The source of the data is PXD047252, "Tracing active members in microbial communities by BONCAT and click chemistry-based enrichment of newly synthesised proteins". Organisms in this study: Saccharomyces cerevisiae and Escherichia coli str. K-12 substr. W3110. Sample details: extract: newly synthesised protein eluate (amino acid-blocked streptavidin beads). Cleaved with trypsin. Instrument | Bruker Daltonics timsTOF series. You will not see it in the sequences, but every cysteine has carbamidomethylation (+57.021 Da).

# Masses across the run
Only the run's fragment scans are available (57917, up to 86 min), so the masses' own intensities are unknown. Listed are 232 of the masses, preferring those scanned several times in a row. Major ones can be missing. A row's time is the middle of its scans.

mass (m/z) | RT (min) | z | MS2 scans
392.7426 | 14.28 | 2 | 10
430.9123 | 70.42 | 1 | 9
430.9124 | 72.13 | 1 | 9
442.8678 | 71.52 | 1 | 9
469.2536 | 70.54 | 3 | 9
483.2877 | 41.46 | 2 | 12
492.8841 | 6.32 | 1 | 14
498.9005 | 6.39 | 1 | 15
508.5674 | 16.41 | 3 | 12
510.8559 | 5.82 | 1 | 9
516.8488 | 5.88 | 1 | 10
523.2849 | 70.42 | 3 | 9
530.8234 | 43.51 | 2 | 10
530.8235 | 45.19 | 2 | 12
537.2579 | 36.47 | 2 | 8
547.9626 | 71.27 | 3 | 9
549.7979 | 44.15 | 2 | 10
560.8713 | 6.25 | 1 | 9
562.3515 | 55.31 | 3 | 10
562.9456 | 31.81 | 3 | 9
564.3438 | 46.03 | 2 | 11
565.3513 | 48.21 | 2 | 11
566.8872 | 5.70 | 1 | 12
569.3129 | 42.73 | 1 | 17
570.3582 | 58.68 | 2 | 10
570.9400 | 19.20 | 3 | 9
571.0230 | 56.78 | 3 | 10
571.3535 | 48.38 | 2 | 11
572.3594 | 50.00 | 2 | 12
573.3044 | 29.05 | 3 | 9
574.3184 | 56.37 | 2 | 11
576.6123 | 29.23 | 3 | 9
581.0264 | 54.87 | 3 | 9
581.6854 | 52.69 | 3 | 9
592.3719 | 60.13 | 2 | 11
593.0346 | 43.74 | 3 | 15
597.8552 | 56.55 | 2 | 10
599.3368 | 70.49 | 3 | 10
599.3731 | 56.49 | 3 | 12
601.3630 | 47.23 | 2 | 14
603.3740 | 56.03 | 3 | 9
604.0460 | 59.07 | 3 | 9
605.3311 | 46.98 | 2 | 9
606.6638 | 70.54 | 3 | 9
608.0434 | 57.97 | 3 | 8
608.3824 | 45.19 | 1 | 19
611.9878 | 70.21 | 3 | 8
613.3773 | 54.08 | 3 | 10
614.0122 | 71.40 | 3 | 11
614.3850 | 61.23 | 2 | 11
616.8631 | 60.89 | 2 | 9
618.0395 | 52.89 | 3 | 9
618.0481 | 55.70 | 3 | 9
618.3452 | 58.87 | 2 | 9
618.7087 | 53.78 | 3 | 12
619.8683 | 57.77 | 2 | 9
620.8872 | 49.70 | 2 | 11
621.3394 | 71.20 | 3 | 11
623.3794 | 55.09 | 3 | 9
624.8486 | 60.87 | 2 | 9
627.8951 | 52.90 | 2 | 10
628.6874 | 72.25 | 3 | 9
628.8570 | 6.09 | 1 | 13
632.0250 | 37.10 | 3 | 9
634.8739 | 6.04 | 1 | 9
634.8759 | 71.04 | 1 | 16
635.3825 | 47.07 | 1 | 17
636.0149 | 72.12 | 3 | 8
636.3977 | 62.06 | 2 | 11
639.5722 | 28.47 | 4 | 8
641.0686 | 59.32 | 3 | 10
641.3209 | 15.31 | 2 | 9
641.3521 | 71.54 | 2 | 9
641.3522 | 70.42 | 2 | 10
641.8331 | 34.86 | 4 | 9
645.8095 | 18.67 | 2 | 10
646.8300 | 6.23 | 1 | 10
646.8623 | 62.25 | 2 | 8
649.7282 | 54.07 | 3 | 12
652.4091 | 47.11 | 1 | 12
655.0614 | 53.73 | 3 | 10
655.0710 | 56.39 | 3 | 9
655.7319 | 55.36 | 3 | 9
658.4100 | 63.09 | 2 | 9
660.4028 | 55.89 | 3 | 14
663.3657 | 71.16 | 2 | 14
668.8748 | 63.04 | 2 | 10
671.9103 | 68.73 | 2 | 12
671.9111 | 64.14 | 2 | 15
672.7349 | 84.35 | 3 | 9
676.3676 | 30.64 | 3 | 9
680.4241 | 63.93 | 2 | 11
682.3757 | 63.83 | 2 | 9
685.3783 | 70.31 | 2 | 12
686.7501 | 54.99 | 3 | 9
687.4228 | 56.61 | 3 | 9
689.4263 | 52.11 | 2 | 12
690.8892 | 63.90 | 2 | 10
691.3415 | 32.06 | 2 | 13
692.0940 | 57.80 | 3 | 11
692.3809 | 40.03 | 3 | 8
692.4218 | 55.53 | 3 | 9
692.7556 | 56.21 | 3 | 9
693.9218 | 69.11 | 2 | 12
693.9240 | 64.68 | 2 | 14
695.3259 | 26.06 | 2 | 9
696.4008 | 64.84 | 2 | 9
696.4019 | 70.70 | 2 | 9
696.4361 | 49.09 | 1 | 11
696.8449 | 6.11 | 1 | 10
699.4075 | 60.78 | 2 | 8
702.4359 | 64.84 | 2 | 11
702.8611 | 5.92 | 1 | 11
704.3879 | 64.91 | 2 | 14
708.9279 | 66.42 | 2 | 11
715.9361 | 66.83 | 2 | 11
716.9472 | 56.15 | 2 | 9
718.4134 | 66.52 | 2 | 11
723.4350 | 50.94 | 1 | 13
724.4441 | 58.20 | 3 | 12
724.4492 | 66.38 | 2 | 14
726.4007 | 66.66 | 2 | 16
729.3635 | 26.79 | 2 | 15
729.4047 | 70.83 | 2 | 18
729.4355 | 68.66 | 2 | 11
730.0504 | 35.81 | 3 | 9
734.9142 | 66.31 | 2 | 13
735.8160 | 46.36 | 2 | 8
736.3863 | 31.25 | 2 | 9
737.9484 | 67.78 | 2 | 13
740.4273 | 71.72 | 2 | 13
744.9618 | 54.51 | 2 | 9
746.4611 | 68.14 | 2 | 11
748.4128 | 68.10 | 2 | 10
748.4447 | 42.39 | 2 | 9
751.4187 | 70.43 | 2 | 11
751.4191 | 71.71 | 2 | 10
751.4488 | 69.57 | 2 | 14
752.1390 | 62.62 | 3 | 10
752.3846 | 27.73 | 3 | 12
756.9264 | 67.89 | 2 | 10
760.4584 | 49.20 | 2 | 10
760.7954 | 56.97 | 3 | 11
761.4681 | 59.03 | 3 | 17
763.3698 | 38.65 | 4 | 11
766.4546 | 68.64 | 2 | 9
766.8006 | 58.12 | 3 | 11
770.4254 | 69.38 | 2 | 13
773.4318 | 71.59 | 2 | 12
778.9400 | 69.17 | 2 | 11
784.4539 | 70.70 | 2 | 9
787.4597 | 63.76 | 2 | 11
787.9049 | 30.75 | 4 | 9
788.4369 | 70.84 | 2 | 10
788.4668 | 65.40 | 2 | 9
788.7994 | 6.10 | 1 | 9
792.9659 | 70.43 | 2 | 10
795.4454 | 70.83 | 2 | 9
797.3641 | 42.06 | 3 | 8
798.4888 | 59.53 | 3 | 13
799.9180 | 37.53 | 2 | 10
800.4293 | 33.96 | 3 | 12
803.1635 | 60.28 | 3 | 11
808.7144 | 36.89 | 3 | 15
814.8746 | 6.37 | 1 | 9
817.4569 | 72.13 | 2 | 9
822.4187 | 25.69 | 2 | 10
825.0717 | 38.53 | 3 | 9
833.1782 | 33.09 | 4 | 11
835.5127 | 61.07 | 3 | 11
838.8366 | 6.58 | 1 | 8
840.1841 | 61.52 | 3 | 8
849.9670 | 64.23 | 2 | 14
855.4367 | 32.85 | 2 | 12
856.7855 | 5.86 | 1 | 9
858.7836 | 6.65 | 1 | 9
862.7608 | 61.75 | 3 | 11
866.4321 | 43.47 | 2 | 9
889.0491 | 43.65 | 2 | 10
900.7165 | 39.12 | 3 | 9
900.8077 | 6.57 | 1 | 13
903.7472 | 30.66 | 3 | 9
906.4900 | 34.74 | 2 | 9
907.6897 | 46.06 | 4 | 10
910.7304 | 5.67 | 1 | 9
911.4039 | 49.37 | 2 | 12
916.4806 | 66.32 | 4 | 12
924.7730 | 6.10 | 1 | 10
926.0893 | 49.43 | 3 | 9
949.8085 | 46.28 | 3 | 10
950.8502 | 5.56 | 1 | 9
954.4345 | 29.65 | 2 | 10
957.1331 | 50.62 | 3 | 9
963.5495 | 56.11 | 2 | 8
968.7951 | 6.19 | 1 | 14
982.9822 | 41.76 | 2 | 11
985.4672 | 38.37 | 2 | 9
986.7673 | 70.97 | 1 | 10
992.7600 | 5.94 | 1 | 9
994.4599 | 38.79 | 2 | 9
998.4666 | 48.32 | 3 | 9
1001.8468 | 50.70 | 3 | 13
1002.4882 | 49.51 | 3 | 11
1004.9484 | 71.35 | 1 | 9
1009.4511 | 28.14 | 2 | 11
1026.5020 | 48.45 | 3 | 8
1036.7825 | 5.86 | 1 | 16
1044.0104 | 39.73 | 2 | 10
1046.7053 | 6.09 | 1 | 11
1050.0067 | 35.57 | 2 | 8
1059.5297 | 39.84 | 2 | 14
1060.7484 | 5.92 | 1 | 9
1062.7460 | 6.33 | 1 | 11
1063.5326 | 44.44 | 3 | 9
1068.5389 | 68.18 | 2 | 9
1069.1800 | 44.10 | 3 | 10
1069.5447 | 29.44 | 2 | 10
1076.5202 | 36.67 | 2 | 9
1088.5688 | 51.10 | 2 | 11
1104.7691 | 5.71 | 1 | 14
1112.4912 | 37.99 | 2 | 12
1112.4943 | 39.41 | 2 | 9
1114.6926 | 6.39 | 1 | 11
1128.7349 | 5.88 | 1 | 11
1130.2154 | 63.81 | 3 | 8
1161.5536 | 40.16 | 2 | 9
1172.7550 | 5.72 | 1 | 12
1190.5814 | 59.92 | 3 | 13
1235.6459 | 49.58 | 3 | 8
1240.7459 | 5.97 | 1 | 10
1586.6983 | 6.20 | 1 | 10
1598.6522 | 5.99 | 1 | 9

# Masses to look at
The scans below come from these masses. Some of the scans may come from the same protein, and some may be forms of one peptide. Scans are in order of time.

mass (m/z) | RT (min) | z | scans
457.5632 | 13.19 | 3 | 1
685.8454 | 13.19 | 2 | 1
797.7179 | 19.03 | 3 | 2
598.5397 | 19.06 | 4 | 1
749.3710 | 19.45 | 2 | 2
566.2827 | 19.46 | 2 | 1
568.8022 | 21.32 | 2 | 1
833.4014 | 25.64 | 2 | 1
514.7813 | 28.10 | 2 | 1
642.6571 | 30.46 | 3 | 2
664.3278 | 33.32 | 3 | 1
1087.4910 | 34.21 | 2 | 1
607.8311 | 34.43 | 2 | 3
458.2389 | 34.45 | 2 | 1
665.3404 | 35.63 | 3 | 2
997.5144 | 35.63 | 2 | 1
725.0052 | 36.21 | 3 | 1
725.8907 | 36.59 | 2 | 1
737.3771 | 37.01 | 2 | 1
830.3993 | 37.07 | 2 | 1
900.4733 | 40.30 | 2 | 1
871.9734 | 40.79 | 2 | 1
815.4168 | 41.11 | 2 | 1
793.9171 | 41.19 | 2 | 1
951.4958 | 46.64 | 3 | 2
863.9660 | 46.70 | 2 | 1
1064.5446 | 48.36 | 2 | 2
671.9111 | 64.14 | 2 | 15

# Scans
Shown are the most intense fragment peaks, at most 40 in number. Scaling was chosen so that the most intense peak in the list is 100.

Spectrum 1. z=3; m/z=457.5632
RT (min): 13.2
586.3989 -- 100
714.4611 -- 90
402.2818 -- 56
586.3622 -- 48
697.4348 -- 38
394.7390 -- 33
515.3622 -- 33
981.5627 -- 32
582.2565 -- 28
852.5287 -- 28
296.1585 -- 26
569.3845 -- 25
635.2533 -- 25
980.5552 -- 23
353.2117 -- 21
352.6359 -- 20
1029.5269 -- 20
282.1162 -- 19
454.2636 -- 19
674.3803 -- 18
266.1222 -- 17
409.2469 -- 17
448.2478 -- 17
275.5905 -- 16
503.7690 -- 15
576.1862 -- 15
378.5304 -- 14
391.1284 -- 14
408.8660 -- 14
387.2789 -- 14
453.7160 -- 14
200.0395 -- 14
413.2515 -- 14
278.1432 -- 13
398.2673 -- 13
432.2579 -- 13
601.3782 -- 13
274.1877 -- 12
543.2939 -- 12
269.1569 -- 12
Fragment ions: 402.2818 is y3 +VRK; 515.3622 is y4 +I; 586.3989 is y5 +A; 714.4611 is y6 +Q; 980.5552 is y8 +EH; 391.1284 is b3 +CTE; 569.3845 is y5-NH3; 697.4348 is y6-NH3
Call: CTEEHQAIVRK - 0.99
Protein: Uncharacterized protein YggL (yggL, P38521)

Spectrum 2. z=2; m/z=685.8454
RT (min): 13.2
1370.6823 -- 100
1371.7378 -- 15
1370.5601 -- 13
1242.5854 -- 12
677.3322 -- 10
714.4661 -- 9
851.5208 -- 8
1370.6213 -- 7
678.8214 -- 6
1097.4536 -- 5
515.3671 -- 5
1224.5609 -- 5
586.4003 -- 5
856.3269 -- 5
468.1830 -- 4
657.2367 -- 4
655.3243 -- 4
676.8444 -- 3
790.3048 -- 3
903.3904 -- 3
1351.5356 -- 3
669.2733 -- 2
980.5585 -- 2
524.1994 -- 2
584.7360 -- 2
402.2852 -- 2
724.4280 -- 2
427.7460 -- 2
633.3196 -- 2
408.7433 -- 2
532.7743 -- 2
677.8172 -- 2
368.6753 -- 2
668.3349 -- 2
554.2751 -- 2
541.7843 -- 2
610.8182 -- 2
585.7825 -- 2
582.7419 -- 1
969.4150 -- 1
Same neutral mass as scan 1, at another charge and at about the same time. Shared peaks include scan 1's y3, y4, y5, y6 and y8.
Fragment ions: 402.2852 is y3 +VRK; 515.3671 is y4 +I; 586.4003 is y5 +A; 714.4661 is y6 +Q; 851.5208 is y7 +H; 980.5585 is y8 +E; 657.2367 is b5; 856.3269 is b7 +QA; 969.4150 is b8 +I; 1224.5609 is b10 +VR; 676.8444 is parent-H2O²⁺; 677.3322 is parent-NH3²⁺; 1370.6823 is parent
Call: CTEEHQAIVRK - 0.99
Protein: Uncharacterized protein YggL (yggL, P38521)

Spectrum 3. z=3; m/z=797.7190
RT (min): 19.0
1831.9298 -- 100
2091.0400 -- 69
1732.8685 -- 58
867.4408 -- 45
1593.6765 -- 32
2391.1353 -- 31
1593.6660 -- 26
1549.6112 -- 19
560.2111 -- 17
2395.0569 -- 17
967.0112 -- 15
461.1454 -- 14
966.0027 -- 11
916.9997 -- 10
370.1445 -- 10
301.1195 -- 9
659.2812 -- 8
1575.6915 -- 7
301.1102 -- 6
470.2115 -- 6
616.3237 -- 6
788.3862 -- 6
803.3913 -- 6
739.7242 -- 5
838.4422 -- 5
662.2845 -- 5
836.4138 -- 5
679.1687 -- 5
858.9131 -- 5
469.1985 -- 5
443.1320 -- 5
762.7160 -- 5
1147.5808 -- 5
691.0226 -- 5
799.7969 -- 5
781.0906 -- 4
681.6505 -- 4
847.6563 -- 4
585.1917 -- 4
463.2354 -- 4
Fragment ions: 616.3237 is y6; 1147.5808 is y10; 838.4422 is y15²⁺; 1732.8685 is y16 +G; 1831.9298 is y17 +V; 966.0027 is y18²⁺ +V; 2091.0400 is y19 +C; 301.1102 is b3 +DGQ; 461.1454 is b4 +C; 560.2111 is b5 +V; 659.2812 is b6 +V; 443.1320 is b4-H2O; 2391.1353 is parent
Call: DGQCVVGTELNATHHRPVSEGK - 0.90
Protein: Proofreading thioesterase EntH (entH, P0A8Y8)

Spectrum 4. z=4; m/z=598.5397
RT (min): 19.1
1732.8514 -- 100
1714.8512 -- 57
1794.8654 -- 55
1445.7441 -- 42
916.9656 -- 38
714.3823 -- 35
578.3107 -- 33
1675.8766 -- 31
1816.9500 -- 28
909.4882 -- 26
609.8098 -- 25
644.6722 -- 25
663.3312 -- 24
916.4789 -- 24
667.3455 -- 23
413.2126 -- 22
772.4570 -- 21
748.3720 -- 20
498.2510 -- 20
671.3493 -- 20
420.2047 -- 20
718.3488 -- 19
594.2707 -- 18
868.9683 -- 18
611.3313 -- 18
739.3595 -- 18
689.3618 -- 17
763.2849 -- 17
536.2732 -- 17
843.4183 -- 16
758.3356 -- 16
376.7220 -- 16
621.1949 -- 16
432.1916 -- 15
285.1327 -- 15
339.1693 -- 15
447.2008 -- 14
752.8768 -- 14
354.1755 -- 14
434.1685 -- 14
Fragment ions: 420.2047 is y4; 909.4882 is y8; 609.8098 is y11²⁺ +ATH; 1445.7441 is y13 +LN; 1675.8766 is y15 +TE; 1732.8514 is y16 +G; 916.4789 is y17²⁺ +V; 714.3823 is y13-H2O²⁺; 1714.8512 is y16-H2O; 594.2707 is parent-NH3⁴⁺
Call: DGQCVVGTELNATHHRPVSEGK - 0.90
Protein: Proofreading thioesterase EntH (entH, P0A8Y8)

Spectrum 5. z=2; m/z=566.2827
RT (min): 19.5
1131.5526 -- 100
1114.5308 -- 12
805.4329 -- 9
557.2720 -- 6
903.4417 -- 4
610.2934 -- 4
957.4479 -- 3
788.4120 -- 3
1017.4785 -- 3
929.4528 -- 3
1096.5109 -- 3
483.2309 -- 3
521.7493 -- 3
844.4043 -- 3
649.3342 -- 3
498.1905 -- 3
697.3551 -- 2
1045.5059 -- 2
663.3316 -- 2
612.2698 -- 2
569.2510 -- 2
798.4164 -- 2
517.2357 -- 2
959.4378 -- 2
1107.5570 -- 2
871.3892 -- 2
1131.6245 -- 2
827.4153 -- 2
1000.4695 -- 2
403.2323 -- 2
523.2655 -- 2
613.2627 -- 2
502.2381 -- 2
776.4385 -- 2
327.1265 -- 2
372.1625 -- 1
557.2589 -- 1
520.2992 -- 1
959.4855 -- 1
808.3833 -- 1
Fragment ions: 520.2992 is y4; 649.3342 is y5 +E; 805.4329 is y6 +R; 327.1265 is b3 +PND; 483.2309 is b4 +R; 612.2698 is b5 +E; 957.4479 is b8 +ITM; 788.4120 is y6-NH3; 903.4417 is y7-NH3; 1017.4785 is y8-NH3; 808.3833 is b7-H2O; 929.4528 is a8; 557.2720 is parent-H2O²⁺; 1131.5526 is parent
Call: PNDREITMR - 0.99
Protein: Aspartate-semialdehyde dehydrogenase (asd, P0A9R0)

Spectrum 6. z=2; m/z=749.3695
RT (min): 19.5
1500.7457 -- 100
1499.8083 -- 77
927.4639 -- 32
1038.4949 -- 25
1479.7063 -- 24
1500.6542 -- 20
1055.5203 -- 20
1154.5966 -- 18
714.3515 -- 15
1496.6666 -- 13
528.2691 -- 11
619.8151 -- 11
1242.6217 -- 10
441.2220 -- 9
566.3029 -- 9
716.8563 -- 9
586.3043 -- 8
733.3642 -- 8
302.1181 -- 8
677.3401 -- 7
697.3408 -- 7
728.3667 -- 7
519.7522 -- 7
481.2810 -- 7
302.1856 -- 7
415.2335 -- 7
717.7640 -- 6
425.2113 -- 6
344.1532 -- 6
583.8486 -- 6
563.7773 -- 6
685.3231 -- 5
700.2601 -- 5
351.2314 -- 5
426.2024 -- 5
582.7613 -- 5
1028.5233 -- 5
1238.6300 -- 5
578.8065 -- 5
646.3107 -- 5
Fragment ions: 566.3029 is y5; 927.4639 is y8 +FDV; 1055.5203 is y9 +Q; 528.2691 is y9²⁺; 1154.5966 is y10 +V; 344.1532 is b4; 1038.4949 is y9-NH3; 519.7522 is y9-NH3²⁺; 425.2113 is b5-H2O; 426.2024 is b5-NH3
Call: AGQSVQFDVHQGPK - 0.90
Protein: Cold shock-like protein CspD (cspD, P0A970)

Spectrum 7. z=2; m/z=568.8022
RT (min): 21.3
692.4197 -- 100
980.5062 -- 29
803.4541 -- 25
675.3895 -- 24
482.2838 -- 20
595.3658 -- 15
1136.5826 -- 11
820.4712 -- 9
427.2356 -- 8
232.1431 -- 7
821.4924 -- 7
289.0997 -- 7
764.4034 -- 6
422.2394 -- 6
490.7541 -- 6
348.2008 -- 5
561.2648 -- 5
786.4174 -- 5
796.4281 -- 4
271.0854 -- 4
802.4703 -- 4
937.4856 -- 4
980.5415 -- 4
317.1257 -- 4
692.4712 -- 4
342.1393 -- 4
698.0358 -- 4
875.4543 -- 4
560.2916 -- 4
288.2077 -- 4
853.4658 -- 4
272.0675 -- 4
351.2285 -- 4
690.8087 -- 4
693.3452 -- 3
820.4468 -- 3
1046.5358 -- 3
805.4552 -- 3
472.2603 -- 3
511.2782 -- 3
Fragment ions: 232.1431 is y2 +GR; 482.2838 is y4 +HL; 595.3658 is y5 +L; 692.4197 is y6 +P; 820.4712 is y7 +Q; 980.5062 is y8 +C; 490.7541 is y8²⁺; 317.1257 is b3 +GVC; 675.3895 is y6-NH3; 803.4541 is y7-NH3; 560.2916 is parent-NH3²⁺; 348.2008 is int PLH
Call: GVCQPLHLGR - 0.99
Protein: Proofreading thioesterase EntH (entH, P0A8Y8)

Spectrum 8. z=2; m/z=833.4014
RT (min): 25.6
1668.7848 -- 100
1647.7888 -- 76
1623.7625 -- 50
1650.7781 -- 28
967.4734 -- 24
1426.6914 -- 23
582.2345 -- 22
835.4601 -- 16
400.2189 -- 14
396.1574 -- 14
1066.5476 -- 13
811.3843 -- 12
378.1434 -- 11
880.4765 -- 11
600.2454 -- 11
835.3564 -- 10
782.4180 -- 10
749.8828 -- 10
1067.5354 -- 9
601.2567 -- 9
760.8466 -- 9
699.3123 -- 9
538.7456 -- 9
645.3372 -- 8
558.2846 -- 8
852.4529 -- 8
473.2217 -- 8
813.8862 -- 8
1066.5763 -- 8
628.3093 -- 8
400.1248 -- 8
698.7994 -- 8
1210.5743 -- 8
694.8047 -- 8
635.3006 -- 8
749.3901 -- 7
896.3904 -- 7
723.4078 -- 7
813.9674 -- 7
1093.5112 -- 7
Fragment ions: 852.4529 is y8; 967.4734 is y9 +D; 1066.5476 is y10 +V; 1426.6914 is y13 +CSL; 400.1248 is b3 +(pyro)-QQC; 600.2454 is b5 +SL; 699.3123 is b6 +V; 582.2345 is b5-H2O
Call: (pyro)-QQCSLVDGKNTFSAK - 0.90
Protein: Glucose-1-phosphatase (agp, P19926)

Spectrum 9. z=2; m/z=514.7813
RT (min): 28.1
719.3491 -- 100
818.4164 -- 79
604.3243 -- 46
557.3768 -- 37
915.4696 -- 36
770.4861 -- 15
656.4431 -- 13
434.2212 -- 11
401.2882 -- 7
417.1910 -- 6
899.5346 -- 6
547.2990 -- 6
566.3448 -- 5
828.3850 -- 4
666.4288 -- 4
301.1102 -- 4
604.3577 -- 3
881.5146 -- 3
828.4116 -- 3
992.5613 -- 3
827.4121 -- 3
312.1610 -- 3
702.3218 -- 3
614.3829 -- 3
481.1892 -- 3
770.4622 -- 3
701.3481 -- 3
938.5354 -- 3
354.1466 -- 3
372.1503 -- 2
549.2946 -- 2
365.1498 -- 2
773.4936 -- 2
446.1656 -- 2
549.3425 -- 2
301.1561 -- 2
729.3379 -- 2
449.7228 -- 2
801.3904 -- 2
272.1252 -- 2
Fragment ions: 434.2212 is y3 +CVR; 547.2990 is y4 +L; 604.3243 is y5 +G; 719.3491 is y6 +D; 818.4164 is y7 +V; 915.4696 is y8 +P; 417.1910 is y3-NH3; 701.3481 is y6-H2O; 702.3218 is y6-NH3; 801.3904 is y7-NH3; 449.7228 is y8-NH3²⁺; 272.1252 is int VDG
Call: IPVDGLCVR - 0.99
Protein: Aspartate-semialdehyde dehydrogenase (asd, P0A9R0)

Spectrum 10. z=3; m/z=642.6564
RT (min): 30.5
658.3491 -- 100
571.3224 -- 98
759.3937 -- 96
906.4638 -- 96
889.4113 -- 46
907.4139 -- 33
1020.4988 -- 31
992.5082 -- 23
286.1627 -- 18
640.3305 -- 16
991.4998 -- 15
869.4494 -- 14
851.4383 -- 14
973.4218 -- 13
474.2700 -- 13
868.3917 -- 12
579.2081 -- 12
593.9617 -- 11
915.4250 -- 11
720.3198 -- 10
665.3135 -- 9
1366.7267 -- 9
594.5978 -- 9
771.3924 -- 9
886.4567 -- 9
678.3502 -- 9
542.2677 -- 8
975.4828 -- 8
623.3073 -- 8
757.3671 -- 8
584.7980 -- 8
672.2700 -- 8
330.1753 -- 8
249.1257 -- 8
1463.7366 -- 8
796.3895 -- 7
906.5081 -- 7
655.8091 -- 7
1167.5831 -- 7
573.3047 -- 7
Fragment ions: 474.2700 is y4; 571.3224 is y5 +P; 286.1627 is y5²⁺; 658.3491 is y6 +S; 759.3937 is y7 +T; 906.4638 is y8 +F; 907.4139 is b8; 1020.4988 is b9 +L; 1167.5831 is b10 +F; 640.3305 is y6-H2O; 889.4113 is b8-H2O; 992.5082 is a9
Call: LKN(deam)GYQDSLFTSPEVAR - 0.70; else LKNGYQ(deam)DSLFTSPEVAR - 0.05
These differ only in where the modification sits.
Protein: Glucose-1-phosphatase (agp, P19926), if the peptide is right

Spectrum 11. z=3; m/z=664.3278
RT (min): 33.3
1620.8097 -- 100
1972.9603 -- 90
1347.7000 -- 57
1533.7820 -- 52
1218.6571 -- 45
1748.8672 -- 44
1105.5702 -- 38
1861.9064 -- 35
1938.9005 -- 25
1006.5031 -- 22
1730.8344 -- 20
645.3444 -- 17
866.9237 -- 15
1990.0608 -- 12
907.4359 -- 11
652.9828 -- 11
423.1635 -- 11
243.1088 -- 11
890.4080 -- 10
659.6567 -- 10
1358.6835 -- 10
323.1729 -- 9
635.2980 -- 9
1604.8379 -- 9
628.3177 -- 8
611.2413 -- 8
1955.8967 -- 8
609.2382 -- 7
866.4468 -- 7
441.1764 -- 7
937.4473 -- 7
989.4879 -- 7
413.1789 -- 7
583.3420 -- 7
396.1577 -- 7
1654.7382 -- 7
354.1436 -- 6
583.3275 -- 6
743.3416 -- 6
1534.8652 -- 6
Fragment ions: 645.3444 is y5; 323.1729 is y5²⁺; 907.4359 is y7 +FD; 1006.5031 is y8 +V; 1105.5702 is y9 +V; 1218.6571 is y10 +I; 1347.7000 is y11 +E; 1533.7820 is y12 +W; 1620.8097 is y13 +S; 1748.8672 is y14 +Q; 243.1088 is b2 +QN; 628.3177 is y5-NH3; 743.3416 is y6-NH3; 890.4080 is y7-NH3; 354.1436 is b3-NH3; 441.1764 is b4-NH3
Call: QNQSWEIVVFDEQGRR - 0.99
Protein: Proofreading thioesterase EntH (entH, P0A8Y8)

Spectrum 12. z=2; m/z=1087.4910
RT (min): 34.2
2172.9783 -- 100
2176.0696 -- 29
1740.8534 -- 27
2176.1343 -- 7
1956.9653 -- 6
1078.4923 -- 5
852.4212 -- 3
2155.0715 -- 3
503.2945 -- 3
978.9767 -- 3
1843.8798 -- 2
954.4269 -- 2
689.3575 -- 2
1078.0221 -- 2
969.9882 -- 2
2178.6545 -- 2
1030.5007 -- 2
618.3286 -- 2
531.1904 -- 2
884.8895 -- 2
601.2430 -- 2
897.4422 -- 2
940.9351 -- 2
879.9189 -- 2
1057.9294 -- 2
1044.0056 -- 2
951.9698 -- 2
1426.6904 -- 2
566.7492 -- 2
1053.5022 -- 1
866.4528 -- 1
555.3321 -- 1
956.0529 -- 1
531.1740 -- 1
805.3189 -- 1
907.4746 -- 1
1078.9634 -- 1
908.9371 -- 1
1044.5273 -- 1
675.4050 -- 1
Fragment ions: 503.2945 is y4; 618.3286 is y5 +N(deam); 689.3575 is y6 +A; 852.4212 is y7 +Y; 1740.8534 is y15; 531.1904 is b5; 1078.4923 is parent-H2O²⁺
Call: SGECPPPYTVYAYAN(deam)SLQR - 0.80
Protein: Glucose-1-phosphatase (agp, P19926), if the peptide is right

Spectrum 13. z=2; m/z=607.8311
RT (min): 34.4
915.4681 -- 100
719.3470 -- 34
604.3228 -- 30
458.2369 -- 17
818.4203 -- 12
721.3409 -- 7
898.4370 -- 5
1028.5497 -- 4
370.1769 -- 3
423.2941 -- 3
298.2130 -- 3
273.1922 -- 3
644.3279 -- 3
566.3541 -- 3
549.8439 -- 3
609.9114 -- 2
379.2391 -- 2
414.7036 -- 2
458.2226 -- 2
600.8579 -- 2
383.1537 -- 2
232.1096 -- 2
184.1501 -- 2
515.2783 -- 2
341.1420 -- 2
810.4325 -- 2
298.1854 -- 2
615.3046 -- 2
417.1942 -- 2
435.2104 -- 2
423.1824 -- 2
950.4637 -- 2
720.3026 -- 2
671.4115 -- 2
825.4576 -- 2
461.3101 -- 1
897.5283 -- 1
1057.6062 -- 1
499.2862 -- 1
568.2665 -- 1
Relative to scan 9, the neutral mass is about 186.10 Da heavier. The peaks in common include scan 9's y5, y6, y7 and y8.
Fragment ions: 604.3228 is y5; 719.3470 is y6 +D; 818.4203 is y7 +V; 915.4681 is y8 +P; 458.2369 is y8²⁺; 1028.5497 is y9 +I; 417.1942 is y3-NH3; 898.4370 is y8-NH3
Call: SVIPVDGLCVR - 0.99
Protein: Aspartate-semialdehyde dehydrogenase (asd, P0A9R0)

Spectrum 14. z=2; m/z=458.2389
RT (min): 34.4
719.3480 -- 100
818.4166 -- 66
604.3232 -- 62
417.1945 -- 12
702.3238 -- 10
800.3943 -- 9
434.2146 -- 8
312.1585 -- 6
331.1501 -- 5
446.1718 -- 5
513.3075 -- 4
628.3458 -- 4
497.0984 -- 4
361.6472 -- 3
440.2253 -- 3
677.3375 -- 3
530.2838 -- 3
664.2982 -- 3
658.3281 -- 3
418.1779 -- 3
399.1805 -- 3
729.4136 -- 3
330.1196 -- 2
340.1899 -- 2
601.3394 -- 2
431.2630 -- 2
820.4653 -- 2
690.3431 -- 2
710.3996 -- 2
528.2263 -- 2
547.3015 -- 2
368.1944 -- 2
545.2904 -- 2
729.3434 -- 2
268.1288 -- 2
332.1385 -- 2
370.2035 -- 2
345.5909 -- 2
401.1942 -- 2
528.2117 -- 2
Relative to scan 9, the neutral mass is about 113.08 Da lighter. Shared peaks include that scan's y3, y4, y5, y6 and y7.
Fragment ions: 434.2146 is y3 +CVR; 547.3015 is y4 +L; 604.3232 is y5 +G; 719.3480 is y6 +D; 818.4166 is y7 +V; 312.1585 is b3 +PVD; 417.1945 is y3-NH3; 702.3238 is y6-NH3; 401.1942 is y7-NH3²⁺; 446.1718 is int DGLC
Call: PVDGLCVR - 0.99
Protein: Aspartate-semialdehyde dehydrogenase (asd, P0A9R0)

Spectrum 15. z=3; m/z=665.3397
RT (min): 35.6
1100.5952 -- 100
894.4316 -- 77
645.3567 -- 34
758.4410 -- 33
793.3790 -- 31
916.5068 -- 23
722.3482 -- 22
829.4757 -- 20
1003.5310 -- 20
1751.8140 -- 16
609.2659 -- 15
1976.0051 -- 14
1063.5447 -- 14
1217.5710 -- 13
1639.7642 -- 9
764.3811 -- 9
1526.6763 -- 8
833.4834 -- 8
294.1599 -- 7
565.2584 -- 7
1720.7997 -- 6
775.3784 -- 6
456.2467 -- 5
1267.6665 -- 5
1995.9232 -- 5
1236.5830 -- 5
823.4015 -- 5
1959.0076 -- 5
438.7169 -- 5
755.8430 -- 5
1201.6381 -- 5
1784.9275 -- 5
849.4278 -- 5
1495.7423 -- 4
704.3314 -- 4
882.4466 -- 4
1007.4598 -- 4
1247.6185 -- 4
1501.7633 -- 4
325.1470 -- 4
Fragment ions: 645.3567 is y5; 758.4410 is y6 +I; 829.4757 is y7 +A; 916.5068 is y8 +S; 1003.5310 is y9 +S; 1100.5952 is y10 +P; 1201.6381 is y11 +T; 294.1599 is b3 +GHV; 609.2659 is b6 +ADE; 722.3482 is b7 +L; 793.3790 is b8 +A; 894.4316 is b9 +T; 1236.5830 is b13; 704.3314 is b7-H2O; 775.3784 is b8-H2O; 438.7169 is b9-H2O²⁺; 456.2467 is int PSSAI
Call: GHVADELATPSSAILDIER - 0.99
Protein: Aspartate-semialdehyde dehydrogenase (asd, P0A9R0)

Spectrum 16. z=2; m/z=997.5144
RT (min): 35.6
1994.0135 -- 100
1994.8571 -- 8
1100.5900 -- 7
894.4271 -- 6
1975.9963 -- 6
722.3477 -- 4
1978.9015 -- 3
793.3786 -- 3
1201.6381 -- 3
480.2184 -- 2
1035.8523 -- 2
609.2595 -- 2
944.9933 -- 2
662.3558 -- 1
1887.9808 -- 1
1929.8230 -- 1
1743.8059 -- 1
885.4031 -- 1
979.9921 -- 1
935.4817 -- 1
Same neutral mass as scan 15, in a different charge state and at about the same time. The peaks in common include that scan's b6, b7, b8, b9, y10 and y11.
Fragment ions: 1100.5900 is y10; 1201.6381 is y11 +T; 480.2184 is b5; 609.2595 is b6 +E; 722.3477 is b7 +L; 793.3786 is b8 +A; 894.4271 is b9 +T; 1994.0135 is parent
Call: GHVADELATPSSAILDIER - 0.90
Protein: Aspartate-semialdehyde dehydrogenase (asd, P0A9R0)

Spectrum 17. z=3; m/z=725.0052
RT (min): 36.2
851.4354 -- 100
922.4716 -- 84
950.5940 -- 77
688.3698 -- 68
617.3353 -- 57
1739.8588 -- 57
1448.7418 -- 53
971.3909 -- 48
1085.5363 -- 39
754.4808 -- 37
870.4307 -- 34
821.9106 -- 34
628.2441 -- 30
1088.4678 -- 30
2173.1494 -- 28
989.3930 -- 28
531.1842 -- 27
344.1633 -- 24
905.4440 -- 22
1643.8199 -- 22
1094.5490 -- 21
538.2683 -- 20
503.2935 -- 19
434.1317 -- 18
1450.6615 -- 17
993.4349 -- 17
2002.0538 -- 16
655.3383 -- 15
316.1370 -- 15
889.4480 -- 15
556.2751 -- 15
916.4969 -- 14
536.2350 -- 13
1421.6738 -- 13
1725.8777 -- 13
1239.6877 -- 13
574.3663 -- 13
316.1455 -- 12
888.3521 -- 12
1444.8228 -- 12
Fragment ions: 503.2935 is y4; 617.3353 is y5 +N; 688.3698 is y6 +A; 851.4354 is y7 +Y; 922.4716 is y8 +A; 1085.5363 is y9 +Y; 821.9106 is y14²⁺; 1739.8588 is y15 +P; 870.4307 is y15²⁺; 434.1317 is b4; 531.1842 is b5 +P; 628.2441 is b6 +P; 888.3521 is b8 +PY; 989.3930 is b9 +T; 1088.4678 is b10 +V; 905.4440 is y8-NH3; 971.3909 is b9-H2O; 556.2751 is int PPPYT; 655.3383 is int PPPYTV
Call: SGECPPPYTVYAYANSLQR - 0.99
Protein: Glucose-1-phosphatase (agp, P19926)

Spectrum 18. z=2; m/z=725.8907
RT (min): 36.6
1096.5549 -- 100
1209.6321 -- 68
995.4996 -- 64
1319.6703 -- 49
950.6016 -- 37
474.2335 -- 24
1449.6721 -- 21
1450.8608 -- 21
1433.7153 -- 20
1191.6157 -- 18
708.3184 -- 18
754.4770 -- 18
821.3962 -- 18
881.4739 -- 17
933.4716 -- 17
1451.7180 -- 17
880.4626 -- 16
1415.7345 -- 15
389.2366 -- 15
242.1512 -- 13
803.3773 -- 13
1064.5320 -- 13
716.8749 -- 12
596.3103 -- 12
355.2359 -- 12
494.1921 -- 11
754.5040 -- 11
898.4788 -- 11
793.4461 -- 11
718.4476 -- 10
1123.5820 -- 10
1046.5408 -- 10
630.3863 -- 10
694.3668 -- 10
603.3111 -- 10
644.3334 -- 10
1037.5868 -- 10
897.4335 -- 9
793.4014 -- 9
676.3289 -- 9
Fragment ions: 389.2366 is y3 +LEK; 630.3863 is y5 +QL; 793.4461 is y6 +Y; 880.4626 is y7 +S; 995.4996 is y8 +D; 1096.5549 is y9 +T; 1209.6321 is y10 +L; 242.1512 is b2 +LQ; 355.2359 is b3 +L; 821.3962 is b7; 1191.6157 is y10-H2O; 596.3103 is y10-H2O²⁺; 1319.6703 is y11-H2O; 716.8749 is parent-H2O²⁺; 881.4739 is y7 13C
Call: LQLTDSYQLLEK - 0.99
Protein: Glucose-1-phosphatase (agp, P19926)

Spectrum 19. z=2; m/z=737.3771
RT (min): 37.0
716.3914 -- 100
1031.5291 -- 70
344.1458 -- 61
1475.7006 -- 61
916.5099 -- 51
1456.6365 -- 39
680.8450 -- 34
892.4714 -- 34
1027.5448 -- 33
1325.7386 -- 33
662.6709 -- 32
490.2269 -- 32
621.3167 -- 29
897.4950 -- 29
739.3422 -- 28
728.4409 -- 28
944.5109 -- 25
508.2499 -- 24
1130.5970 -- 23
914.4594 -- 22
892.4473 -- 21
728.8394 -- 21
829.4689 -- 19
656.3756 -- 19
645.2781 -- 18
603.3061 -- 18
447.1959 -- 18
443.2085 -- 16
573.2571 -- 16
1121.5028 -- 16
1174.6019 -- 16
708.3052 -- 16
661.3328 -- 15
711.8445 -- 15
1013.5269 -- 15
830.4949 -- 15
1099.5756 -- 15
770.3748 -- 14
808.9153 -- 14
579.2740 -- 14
Fragment ions: 490.2269 is y4; 603.3061 is y5 +I; 716.3914 is y6 +L; 829.4689 is y7 +I; 916.5099 is y8 +S; 1031.5291 is y9 +D; 1130.5970 is y10 +V; 344.1458 is b3 +VDE; 443.2085 is b4 +V; 645.2781 is b6 +DS; 1013.5269 is y9-H2O; 621.3167 is y11-H2O²⁺
Call: VDEVDSILIDEAR - 0.99
Protein: Protein translocase subunit SecA (secA, Q8X996)

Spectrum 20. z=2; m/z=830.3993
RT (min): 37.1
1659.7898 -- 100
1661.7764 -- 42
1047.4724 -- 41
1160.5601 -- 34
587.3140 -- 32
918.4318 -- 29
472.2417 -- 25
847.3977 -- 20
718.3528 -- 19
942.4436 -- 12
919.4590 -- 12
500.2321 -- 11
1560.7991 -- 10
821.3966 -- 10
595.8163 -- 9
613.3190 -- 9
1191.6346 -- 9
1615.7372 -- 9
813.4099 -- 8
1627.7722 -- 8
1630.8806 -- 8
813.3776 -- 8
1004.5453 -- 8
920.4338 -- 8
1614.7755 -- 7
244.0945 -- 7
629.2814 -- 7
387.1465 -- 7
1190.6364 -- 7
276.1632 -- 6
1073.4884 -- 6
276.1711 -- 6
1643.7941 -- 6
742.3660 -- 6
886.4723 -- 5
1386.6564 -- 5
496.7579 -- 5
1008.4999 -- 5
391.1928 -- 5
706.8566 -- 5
Fragment ions: 276.1632 is y2 +TR; 391.1928 is y3 +D; 587.3140 is y5 +PV; 718.3528 is y6 +M; 847.3977 is y7 +E; 918.4318 is y8 +A; 1047.4724 is y9 +E; 1160.5601 is y10 +L; 500.2321 is b5; 613.3190 is b6 +L; 742.3660 is b7 +E; 813.4099 is b8 +A; 942.4436 is b9 +E; 1073.4884 is b10 +M; 472.2417 is a5; 821.3966 is parent-H2O²⁺; 1659.7898 is parent
Call: LGDDVLEAEMPVDTR - 0.99
Protein: Proofreading thioesterase EntH (entH, P0A8Y8)

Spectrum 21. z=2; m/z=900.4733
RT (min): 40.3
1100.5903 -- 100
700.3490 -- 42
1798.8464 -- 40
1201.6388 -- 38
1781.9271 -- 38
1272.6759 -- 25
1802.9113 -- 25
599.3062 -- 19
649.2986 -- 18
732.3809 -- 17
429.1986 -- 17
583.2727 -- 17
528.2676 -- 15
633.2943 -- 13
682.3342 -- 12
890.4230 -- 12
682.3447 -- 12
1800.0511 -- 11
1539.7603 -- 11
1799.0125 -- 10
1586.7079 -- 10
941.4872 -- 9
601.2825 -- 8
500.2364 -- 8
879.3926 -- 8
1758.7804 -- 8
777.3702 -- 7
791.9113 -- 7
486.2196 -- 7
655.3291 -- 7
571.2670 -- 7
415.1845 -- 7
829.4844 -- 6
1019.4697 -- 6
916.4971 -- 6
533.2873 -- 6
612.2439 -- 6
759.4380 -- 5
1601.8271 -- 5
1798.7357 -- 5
Compared with scan 15, the neutral mass is about 194.07 Da lighter. The peaks in common include scan 15's y7, y8, y10 and y11. Moved by the same mass: scan 15's b8 to 599.3062 (b6 here).
Fragment ions: 829.4844 is y7; 916.4971 is y8 +S; 1100.5903 is y10 +PS; 1201.6388 is y11 +T; 1272.6759 is y12 +A; 415.1845 is b4; 528.2676 is b5 +L; 599.3062 is b6 +A; 700.3490 is b7 +T; 682.3447 is b7-H2O; 429.1986 is int ADEL
Call: VADELATPSSAILDIER - 0.90
Protein: Aspartate-semialdehyde dehydrogenase (asd, P0A9R0)

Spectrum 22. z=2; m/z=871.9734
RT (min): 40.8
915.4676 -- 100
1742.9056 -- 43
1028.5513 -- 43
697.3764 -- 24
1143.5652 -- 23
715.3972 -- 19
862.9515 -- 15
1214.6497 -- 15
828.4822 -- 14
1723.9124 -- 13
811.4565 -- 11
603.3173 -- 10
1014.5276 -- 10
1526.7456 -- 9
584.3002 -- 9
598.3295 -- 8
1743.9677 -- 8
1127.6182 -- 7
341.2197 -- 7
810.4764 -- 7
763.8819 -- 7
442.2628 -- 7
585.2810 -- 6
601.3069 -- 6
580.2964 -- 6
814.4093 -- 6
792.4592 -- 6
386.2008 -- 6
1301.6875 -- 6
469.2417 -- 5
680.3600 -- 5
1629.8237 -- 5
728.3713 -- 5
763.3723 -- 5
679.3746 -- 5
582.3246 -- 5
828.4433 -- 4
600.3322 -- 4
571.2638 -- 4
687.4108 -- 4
Fragment ions: 915.4676 is y8; 1028.5513 is y9 +I; 1127.6182 is y10 +V; 1214.6497 is y11 +S; 1301.6875 is y12 +S; 341.2197 is b3 +ILN; 442.2628 is b4 +T; 715.3972 is b7 +SSV; 828.4822 is b8 +I; 697.3764 is b7-H2O; 810.4764 is b8-H2O; 811.4565 is b8-NH3
Call: ILNTSSVIPVDGLCVR - 0.90
Protein: Aspartate-semialdehyde dehydrogenase (asd, P0A9R0)

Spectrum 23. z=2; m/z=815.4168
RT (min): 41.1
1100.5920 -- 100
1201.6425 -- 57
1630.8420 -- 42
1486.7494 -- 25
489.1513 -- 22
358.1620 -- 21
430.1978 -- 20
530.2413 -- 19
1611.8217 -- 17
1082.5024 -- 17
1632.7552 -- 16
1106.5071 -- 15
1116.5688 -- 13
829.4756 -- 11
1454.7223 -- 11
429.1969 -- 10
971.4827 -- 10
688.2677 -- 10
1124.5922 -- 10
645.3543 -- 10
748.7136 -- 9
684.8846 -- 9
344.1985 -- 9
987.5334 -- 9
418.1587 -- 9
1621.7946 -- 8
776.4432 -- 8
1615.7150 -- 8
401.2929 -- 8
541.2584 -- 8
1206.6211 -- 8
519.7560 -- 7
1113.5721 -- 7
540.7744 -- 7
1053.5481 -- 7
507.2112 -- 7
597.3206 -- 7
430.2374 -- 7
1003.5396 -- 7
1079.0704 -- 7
Compared with scan 21, the neutral mass is about 170.11 Da lighter. Shared peaks include that scan's y7, y10 and y11. Moved by the same mass: that scan's b5 to 358.1620 (b3 here), b6 to 429.1969 (b4 here), b7 to 530.2413 (b5 here).
Fragment ions: 645.3543 is y5; 829.4756 is y7 +AI; 1003.5396 is y9 +SS; 1100.5920 is y10 +P; 1201.6425 is y11 +T; 358.1620 is b3 +DEL; 429.1969 is b4 +A; 530.2413 is b5 +T
Call: DELATPSSAILDIER - 0.90
Protein: Aspartate-semialdehyde dehydrogenase (asd, P0A9R0)

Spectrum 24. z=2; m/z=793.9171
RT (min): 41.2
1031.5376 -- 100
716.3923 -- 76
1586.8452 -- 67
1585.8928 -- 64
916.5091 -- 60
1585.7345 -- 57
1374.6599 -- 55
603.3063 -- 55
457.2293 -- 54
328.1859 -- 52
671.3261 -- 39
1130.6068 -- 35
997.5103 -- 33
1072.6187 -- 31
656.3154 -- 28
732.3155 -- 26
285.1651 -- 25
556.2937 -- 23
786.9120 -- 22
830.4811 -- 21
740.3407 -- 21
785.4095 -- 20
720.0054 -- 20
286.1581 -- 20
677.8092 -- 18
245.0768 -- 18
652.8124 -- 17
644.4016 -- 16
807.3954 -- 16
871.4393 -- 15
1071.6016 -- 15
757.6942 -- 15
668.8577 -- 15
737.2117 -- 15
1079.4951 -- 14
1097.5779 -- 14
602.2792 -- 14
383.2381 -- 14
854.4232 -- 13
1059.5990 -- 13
Compared with scan 19, this peptide measures about 113.08 Da heavier. Shared peaks include that scan's y5, y6, y8, y9 and y10. Moved by the same mass: scan 19's b3 to 457.2293 (b4 here), b4 to 556.2937 (b5 here).
Fragment ions: 603.3063 is y5; 716.3923 is y6 +L; 916.5091 is y8 +SI; 1031.5376 is y9 +D; 1130.6068 is y10 +V; 1374.6599 is y12 +DE; 328.1859 is b3 +LVD; 457.2293 is b4 +E; 556.2937 is b5 +V; 671.3261 is b6 +D; 871.4393 is b8 +SI; 740.3407 is b7-H2O; 785.4095 is parent-NH3²⁺; 245.0768 is int DE
Call: LVDEVDSILIDEAR - 0.99
Protein: Protein translocase subunit SecA (secA, Q8X996)

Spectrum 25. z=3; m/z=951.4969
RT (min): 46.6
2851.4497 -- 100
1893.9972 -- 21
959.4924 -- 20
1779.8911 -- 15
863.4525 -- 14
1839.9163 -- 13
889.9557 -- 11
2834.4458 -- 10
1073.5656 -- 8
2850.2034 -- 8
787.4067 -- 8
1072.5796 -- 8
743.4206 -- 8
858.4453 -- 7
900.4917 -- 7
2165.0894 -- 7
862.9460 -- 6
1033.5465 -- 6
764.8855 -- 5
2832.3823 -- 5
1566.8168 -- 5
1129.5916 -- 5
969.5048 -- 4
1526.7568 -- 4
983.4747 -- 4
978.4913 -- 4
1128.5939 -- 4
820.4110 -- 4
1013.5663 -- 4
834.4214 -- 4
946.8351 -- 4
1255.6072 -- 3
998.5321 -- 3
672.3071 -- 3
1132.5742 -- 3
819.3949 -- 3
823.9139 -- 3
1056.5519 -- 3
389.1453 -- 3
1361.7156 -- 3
Fragment ions: 743.4206 is y7; 858.4453 is y8 +D; 959.4924 is y9 +T; 1072.5796 is y10 +I; 764.8855 is y14²⁺; 862.9460 is y16²⁺ +PV; 1839.9163 is y17 +D; 1033.5465 is y19²⁺ +IL; 787.4067 is b7; 900.4917 is b8 +I; 1013.5663 is b9 +L; 1128.5939 is b10 +D; 1566.8168 is b14; 1893.9972 is b17 +DVI; 1129.5916 is b10 13C
Call: MKDDAIIILDPVNQDVITDGLNNGIR - 0.90
Protein: Aspartate-semialdehyde dehydrogenase (asd, P0A9R0)

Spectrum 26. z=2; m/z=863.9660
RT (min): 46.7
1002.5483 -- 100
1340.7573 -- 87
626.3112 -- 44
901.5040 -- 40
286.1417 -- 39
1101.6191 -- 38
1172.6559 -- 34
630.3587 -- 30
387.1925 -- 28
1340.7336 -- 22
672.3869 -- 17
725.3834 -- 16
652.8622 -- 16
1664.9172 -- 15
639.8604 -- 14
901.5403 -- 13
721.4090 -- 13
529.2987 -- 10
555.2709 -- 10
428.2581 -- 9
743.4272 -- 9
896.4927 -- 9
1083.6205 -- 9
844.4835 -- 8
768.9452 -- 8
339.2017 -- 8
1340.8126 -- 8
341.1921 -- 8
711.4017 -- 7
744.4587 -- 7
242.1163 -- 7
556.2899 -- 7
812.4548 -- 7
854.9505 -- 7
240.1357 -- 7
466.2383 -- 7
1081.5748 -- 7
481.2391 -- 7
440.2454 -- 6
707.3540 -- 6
Fragment ions: 428.2581 is y4; 529.2987 is y5 +T; 630.3587 is y6 +T; 743.4272 is y7 +L; 844.4835 is y8 +T; 901.5040 is y9 +G; 1002.5483 is y10 +T; 1101.6191 is y11 +V; 1172.6559 is y12 +A; 1340.7573 is y14 +PA; 721.4090 is y15²⁺ +T; 286.1417 is b2 +(carb)-EL; 387.1925 is b3 +T; 555.2709 is b5 +PA; 626.3112 is b6 +A; 725.3834 is b7 +V; 1083.6205 is y11-H2O; 768.9452 is y16-H2O²⁺; 466.2383 is b4-H2O; 707.3540 is b7-H2O; 854.9505 is parent-H2O²⁺; 339.2017 is int PAAV; 440.2454 is int PAAVT
Call: (carb)-ELTPAAVTGTLTTPVGR - 0.90
Protein: Aspartate-semialdehyde dehydrogenase (asd, P0A9R0)

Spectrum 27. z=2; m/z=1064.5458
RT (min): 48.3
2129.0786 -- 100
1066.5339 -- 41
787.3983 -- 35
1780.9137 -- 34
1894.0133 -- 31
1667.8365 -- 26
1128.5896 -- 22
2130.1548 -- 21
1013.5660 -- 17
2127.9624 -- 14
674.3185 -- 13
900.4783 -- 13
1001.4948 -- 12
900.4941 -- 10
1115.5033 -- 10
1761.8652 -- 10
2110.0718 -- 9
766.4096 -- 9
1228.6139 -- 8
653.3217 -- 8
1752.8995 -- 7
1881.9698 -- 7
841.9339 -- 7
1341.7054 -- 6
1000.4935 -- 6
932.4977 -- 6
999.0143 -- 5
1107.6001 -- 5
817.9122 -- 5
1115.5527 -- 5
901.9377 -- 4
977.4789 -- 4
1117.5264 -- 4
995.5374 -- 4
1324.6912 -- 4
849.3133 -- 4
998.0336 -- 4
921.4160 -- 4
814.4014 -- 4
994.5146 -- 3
Relative to scan 25, this peptide measures about 724.39 Da lighter. The peaks in common include that scan's b7, b8, b9, b10 and b17. Moved by the same mass: that scan's y17 to 1115.5033 (y10 here).
Fragment ions: 1000.4935 is y9; 1115.5033 is y10 +D; 1228.6139 is y11 +L; 1341.7054 is y12 +I; 999.0143 is y18²⁺; 674.3185 is b6; 787.3983 is b7 +I; 900.4783 is b8 +I; 1013.5660 is b9 +L; 1128.5896 is b10 +D; 1780.9137 is b16; 1894.0133 is b17 +I; 998.0336 is b18²⁺ +T; 653.3217 is int PVNQDV
Call: MKDDAIIILDPVNQDVITD - 0.99
Protein: Aspartate-semialdehyde dehydrogenase (asd, P0A9R0)

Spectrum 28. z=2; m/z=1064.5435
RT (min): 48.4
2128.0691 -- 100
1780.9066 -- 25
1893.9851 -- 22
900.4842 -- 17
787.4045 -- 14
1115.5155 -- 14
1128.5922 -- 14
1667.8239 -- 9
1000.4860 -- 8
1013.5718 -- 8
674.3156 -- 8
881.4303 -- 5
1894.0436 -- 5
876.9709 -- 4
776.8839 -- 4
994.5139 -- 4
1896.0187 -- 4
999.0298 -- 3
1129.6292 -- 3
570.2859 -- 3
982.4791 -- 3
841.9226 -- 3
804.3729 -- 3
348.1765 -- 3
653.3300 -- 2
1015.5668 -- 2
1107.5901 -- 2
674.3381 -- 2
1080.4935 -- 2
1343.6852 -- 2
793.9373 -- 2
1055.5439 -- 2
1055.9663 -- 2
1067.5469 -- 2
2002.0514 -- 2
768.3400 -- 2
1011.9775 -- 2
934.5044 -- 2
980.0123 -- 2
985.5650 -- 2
The same precursor as scan 27 and at about the same time. Recurring here: scan 27's b8, b9, b10, b16, b17, y9, y10 and y18²⁺.
Fragment ions: 348.1765 is y3 +ITD; 804.3729 is y7; 1000.4860 is y9 +PV; 1115.5155 is y10 +D; 999.0298 is y18²⁺; 674.3156 is b6; 787.4045 is b7 +I; 900.4842 is b8 +I; 1013.5718 is b9 +L; 1128.5922 is b10 +D; 1780.9066 is b16; 1893.9851 is b17 +I; 982.4791 is y9-H2O; 1055.5439 is parent-H2O²⁺; 2128.0691 is parent
Call: MKDDAIIILDPVNQDVITD - 0.99
Protein: Aspartate-semialdehyde dehydrogenase (asd, P0A9R0)

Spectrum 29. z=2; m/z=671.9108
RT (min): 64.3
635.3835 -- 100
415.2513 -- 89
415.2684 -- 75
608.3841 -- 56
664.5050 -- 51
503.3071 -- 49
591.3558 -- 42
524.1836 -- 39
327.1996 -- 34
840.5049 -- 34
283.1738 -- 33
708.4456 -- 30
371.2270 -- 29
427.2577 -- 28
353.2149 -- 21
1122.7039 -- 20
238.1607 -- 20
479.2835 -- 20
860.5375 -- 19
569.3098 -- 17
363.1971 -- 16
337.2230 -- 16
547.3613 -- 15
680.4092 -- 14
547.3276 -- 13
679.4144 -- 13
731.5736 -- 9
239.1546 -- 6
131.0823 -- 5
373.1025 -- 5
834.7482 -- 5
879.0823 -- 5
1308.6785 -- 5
Fragment ions: no ion series assigned
Call: none found

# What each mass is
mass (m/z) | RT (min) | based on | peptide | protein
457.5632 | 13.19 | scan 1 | CTEEHQAIVRK | yggL
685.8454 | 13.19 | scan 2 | CTEEHQAIVRK | yggL
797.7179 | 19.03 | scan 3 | DGQCVVGTELNATHHRPVSEGK | entH
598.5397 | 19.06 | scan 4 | DGQCVVGTELNATHHRPVSEGK | entH
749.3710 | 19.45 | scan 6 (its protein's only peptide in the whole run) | AGQSVQFDVHQGPK | cspD (rests on one peptide)
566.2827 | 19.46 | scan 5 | PNDREITMR | asd
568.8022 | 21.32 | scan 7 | GVCQPLHLGR | entH
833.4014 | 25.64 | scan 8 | (pyro)-QQCSLVDGKNTFSAK | agp
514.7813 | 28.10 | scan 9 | IPVDGLCVR | asd
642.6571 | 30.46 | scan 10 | LKN(deam)GYQDSLFTSPEVAR (uncertain) | agp, if the peptide is right
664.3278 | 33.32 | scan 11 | QNQSWEIVVFDEQGRR | entH
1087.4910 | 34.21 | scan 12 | SGECPPPYTVYAYAN(deam)SLQR (uncertain) | agp, if the peptide is right
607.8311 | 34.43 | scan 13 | SVIPVDGLCVR | asd
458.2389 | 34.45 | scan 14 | PVDGLCVR | asd
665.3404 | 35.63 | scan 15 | GHVADELATPSSAILDIER | asd
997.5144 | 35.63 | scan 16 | GHVADELATPSSAILDIER | asd
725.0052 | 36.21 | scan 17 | SGECPPPYTVYAYANSLQR | agp
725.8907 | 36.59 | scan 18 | LQLTDSYQLLEK | agp
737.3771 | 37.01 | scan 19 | VDEVDSILIDEAR | secA
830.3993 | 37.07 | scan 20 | LGDDVLEAEMPVDTR | entH
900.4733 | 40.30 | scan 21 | VADELATPSSAILDIER | asd
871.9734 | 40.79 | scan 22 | ILNTSSVIPVDGLCVR | asd
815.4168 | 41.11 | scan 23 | DELATPSSAILDIER | asd
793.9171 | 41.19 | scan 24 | LVDEVDSILIDEAR | secA
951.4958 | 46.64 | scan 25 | MKDDAIIILDPVNQDVITDGLNNGIR | asd
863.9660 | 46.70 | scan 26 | (carb)-ELTPAAVTGTLTTPVGR | asd
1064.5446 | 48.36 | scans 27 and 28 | MKDDAIIILDPVNQDVITD | asd
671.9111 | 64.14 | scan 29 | probably an ethoxylated polymer, in a series with steps of C2H4O | -

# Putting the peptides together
- Scans 3, 4, 7, 11 and 20: 4 peptides of Proofreading thioesterase EntH (entH, P0A8Y8). These scans cover residues 31-45, 76-97 and 100-125 of its 137 residues.
- Scans 5, 9, 13, 14, 15, 16, 21, 22, 23, 25, 26, 27 and 28: 11 peptides of Aspartate-semialdehyde dehydrogenase (asd, P0A9R0). These scans cover residues 103-128, 184-202, 252-267 and 306-331 of its 367 residues.
- Scans 8, 17 and 18: 3 peptides of Glucose-1-phosphatase (agp, P19926). These scans cover residues 98-116, 175-186 and 200-214 of its 413 residues. Scans 10 and 12 may belong here too.
- Scans 19 and 24: 2 peptides of Protein translocase subunit SecA (secA, Q8X996). These scans cover residues 207-220 of its 901 residues.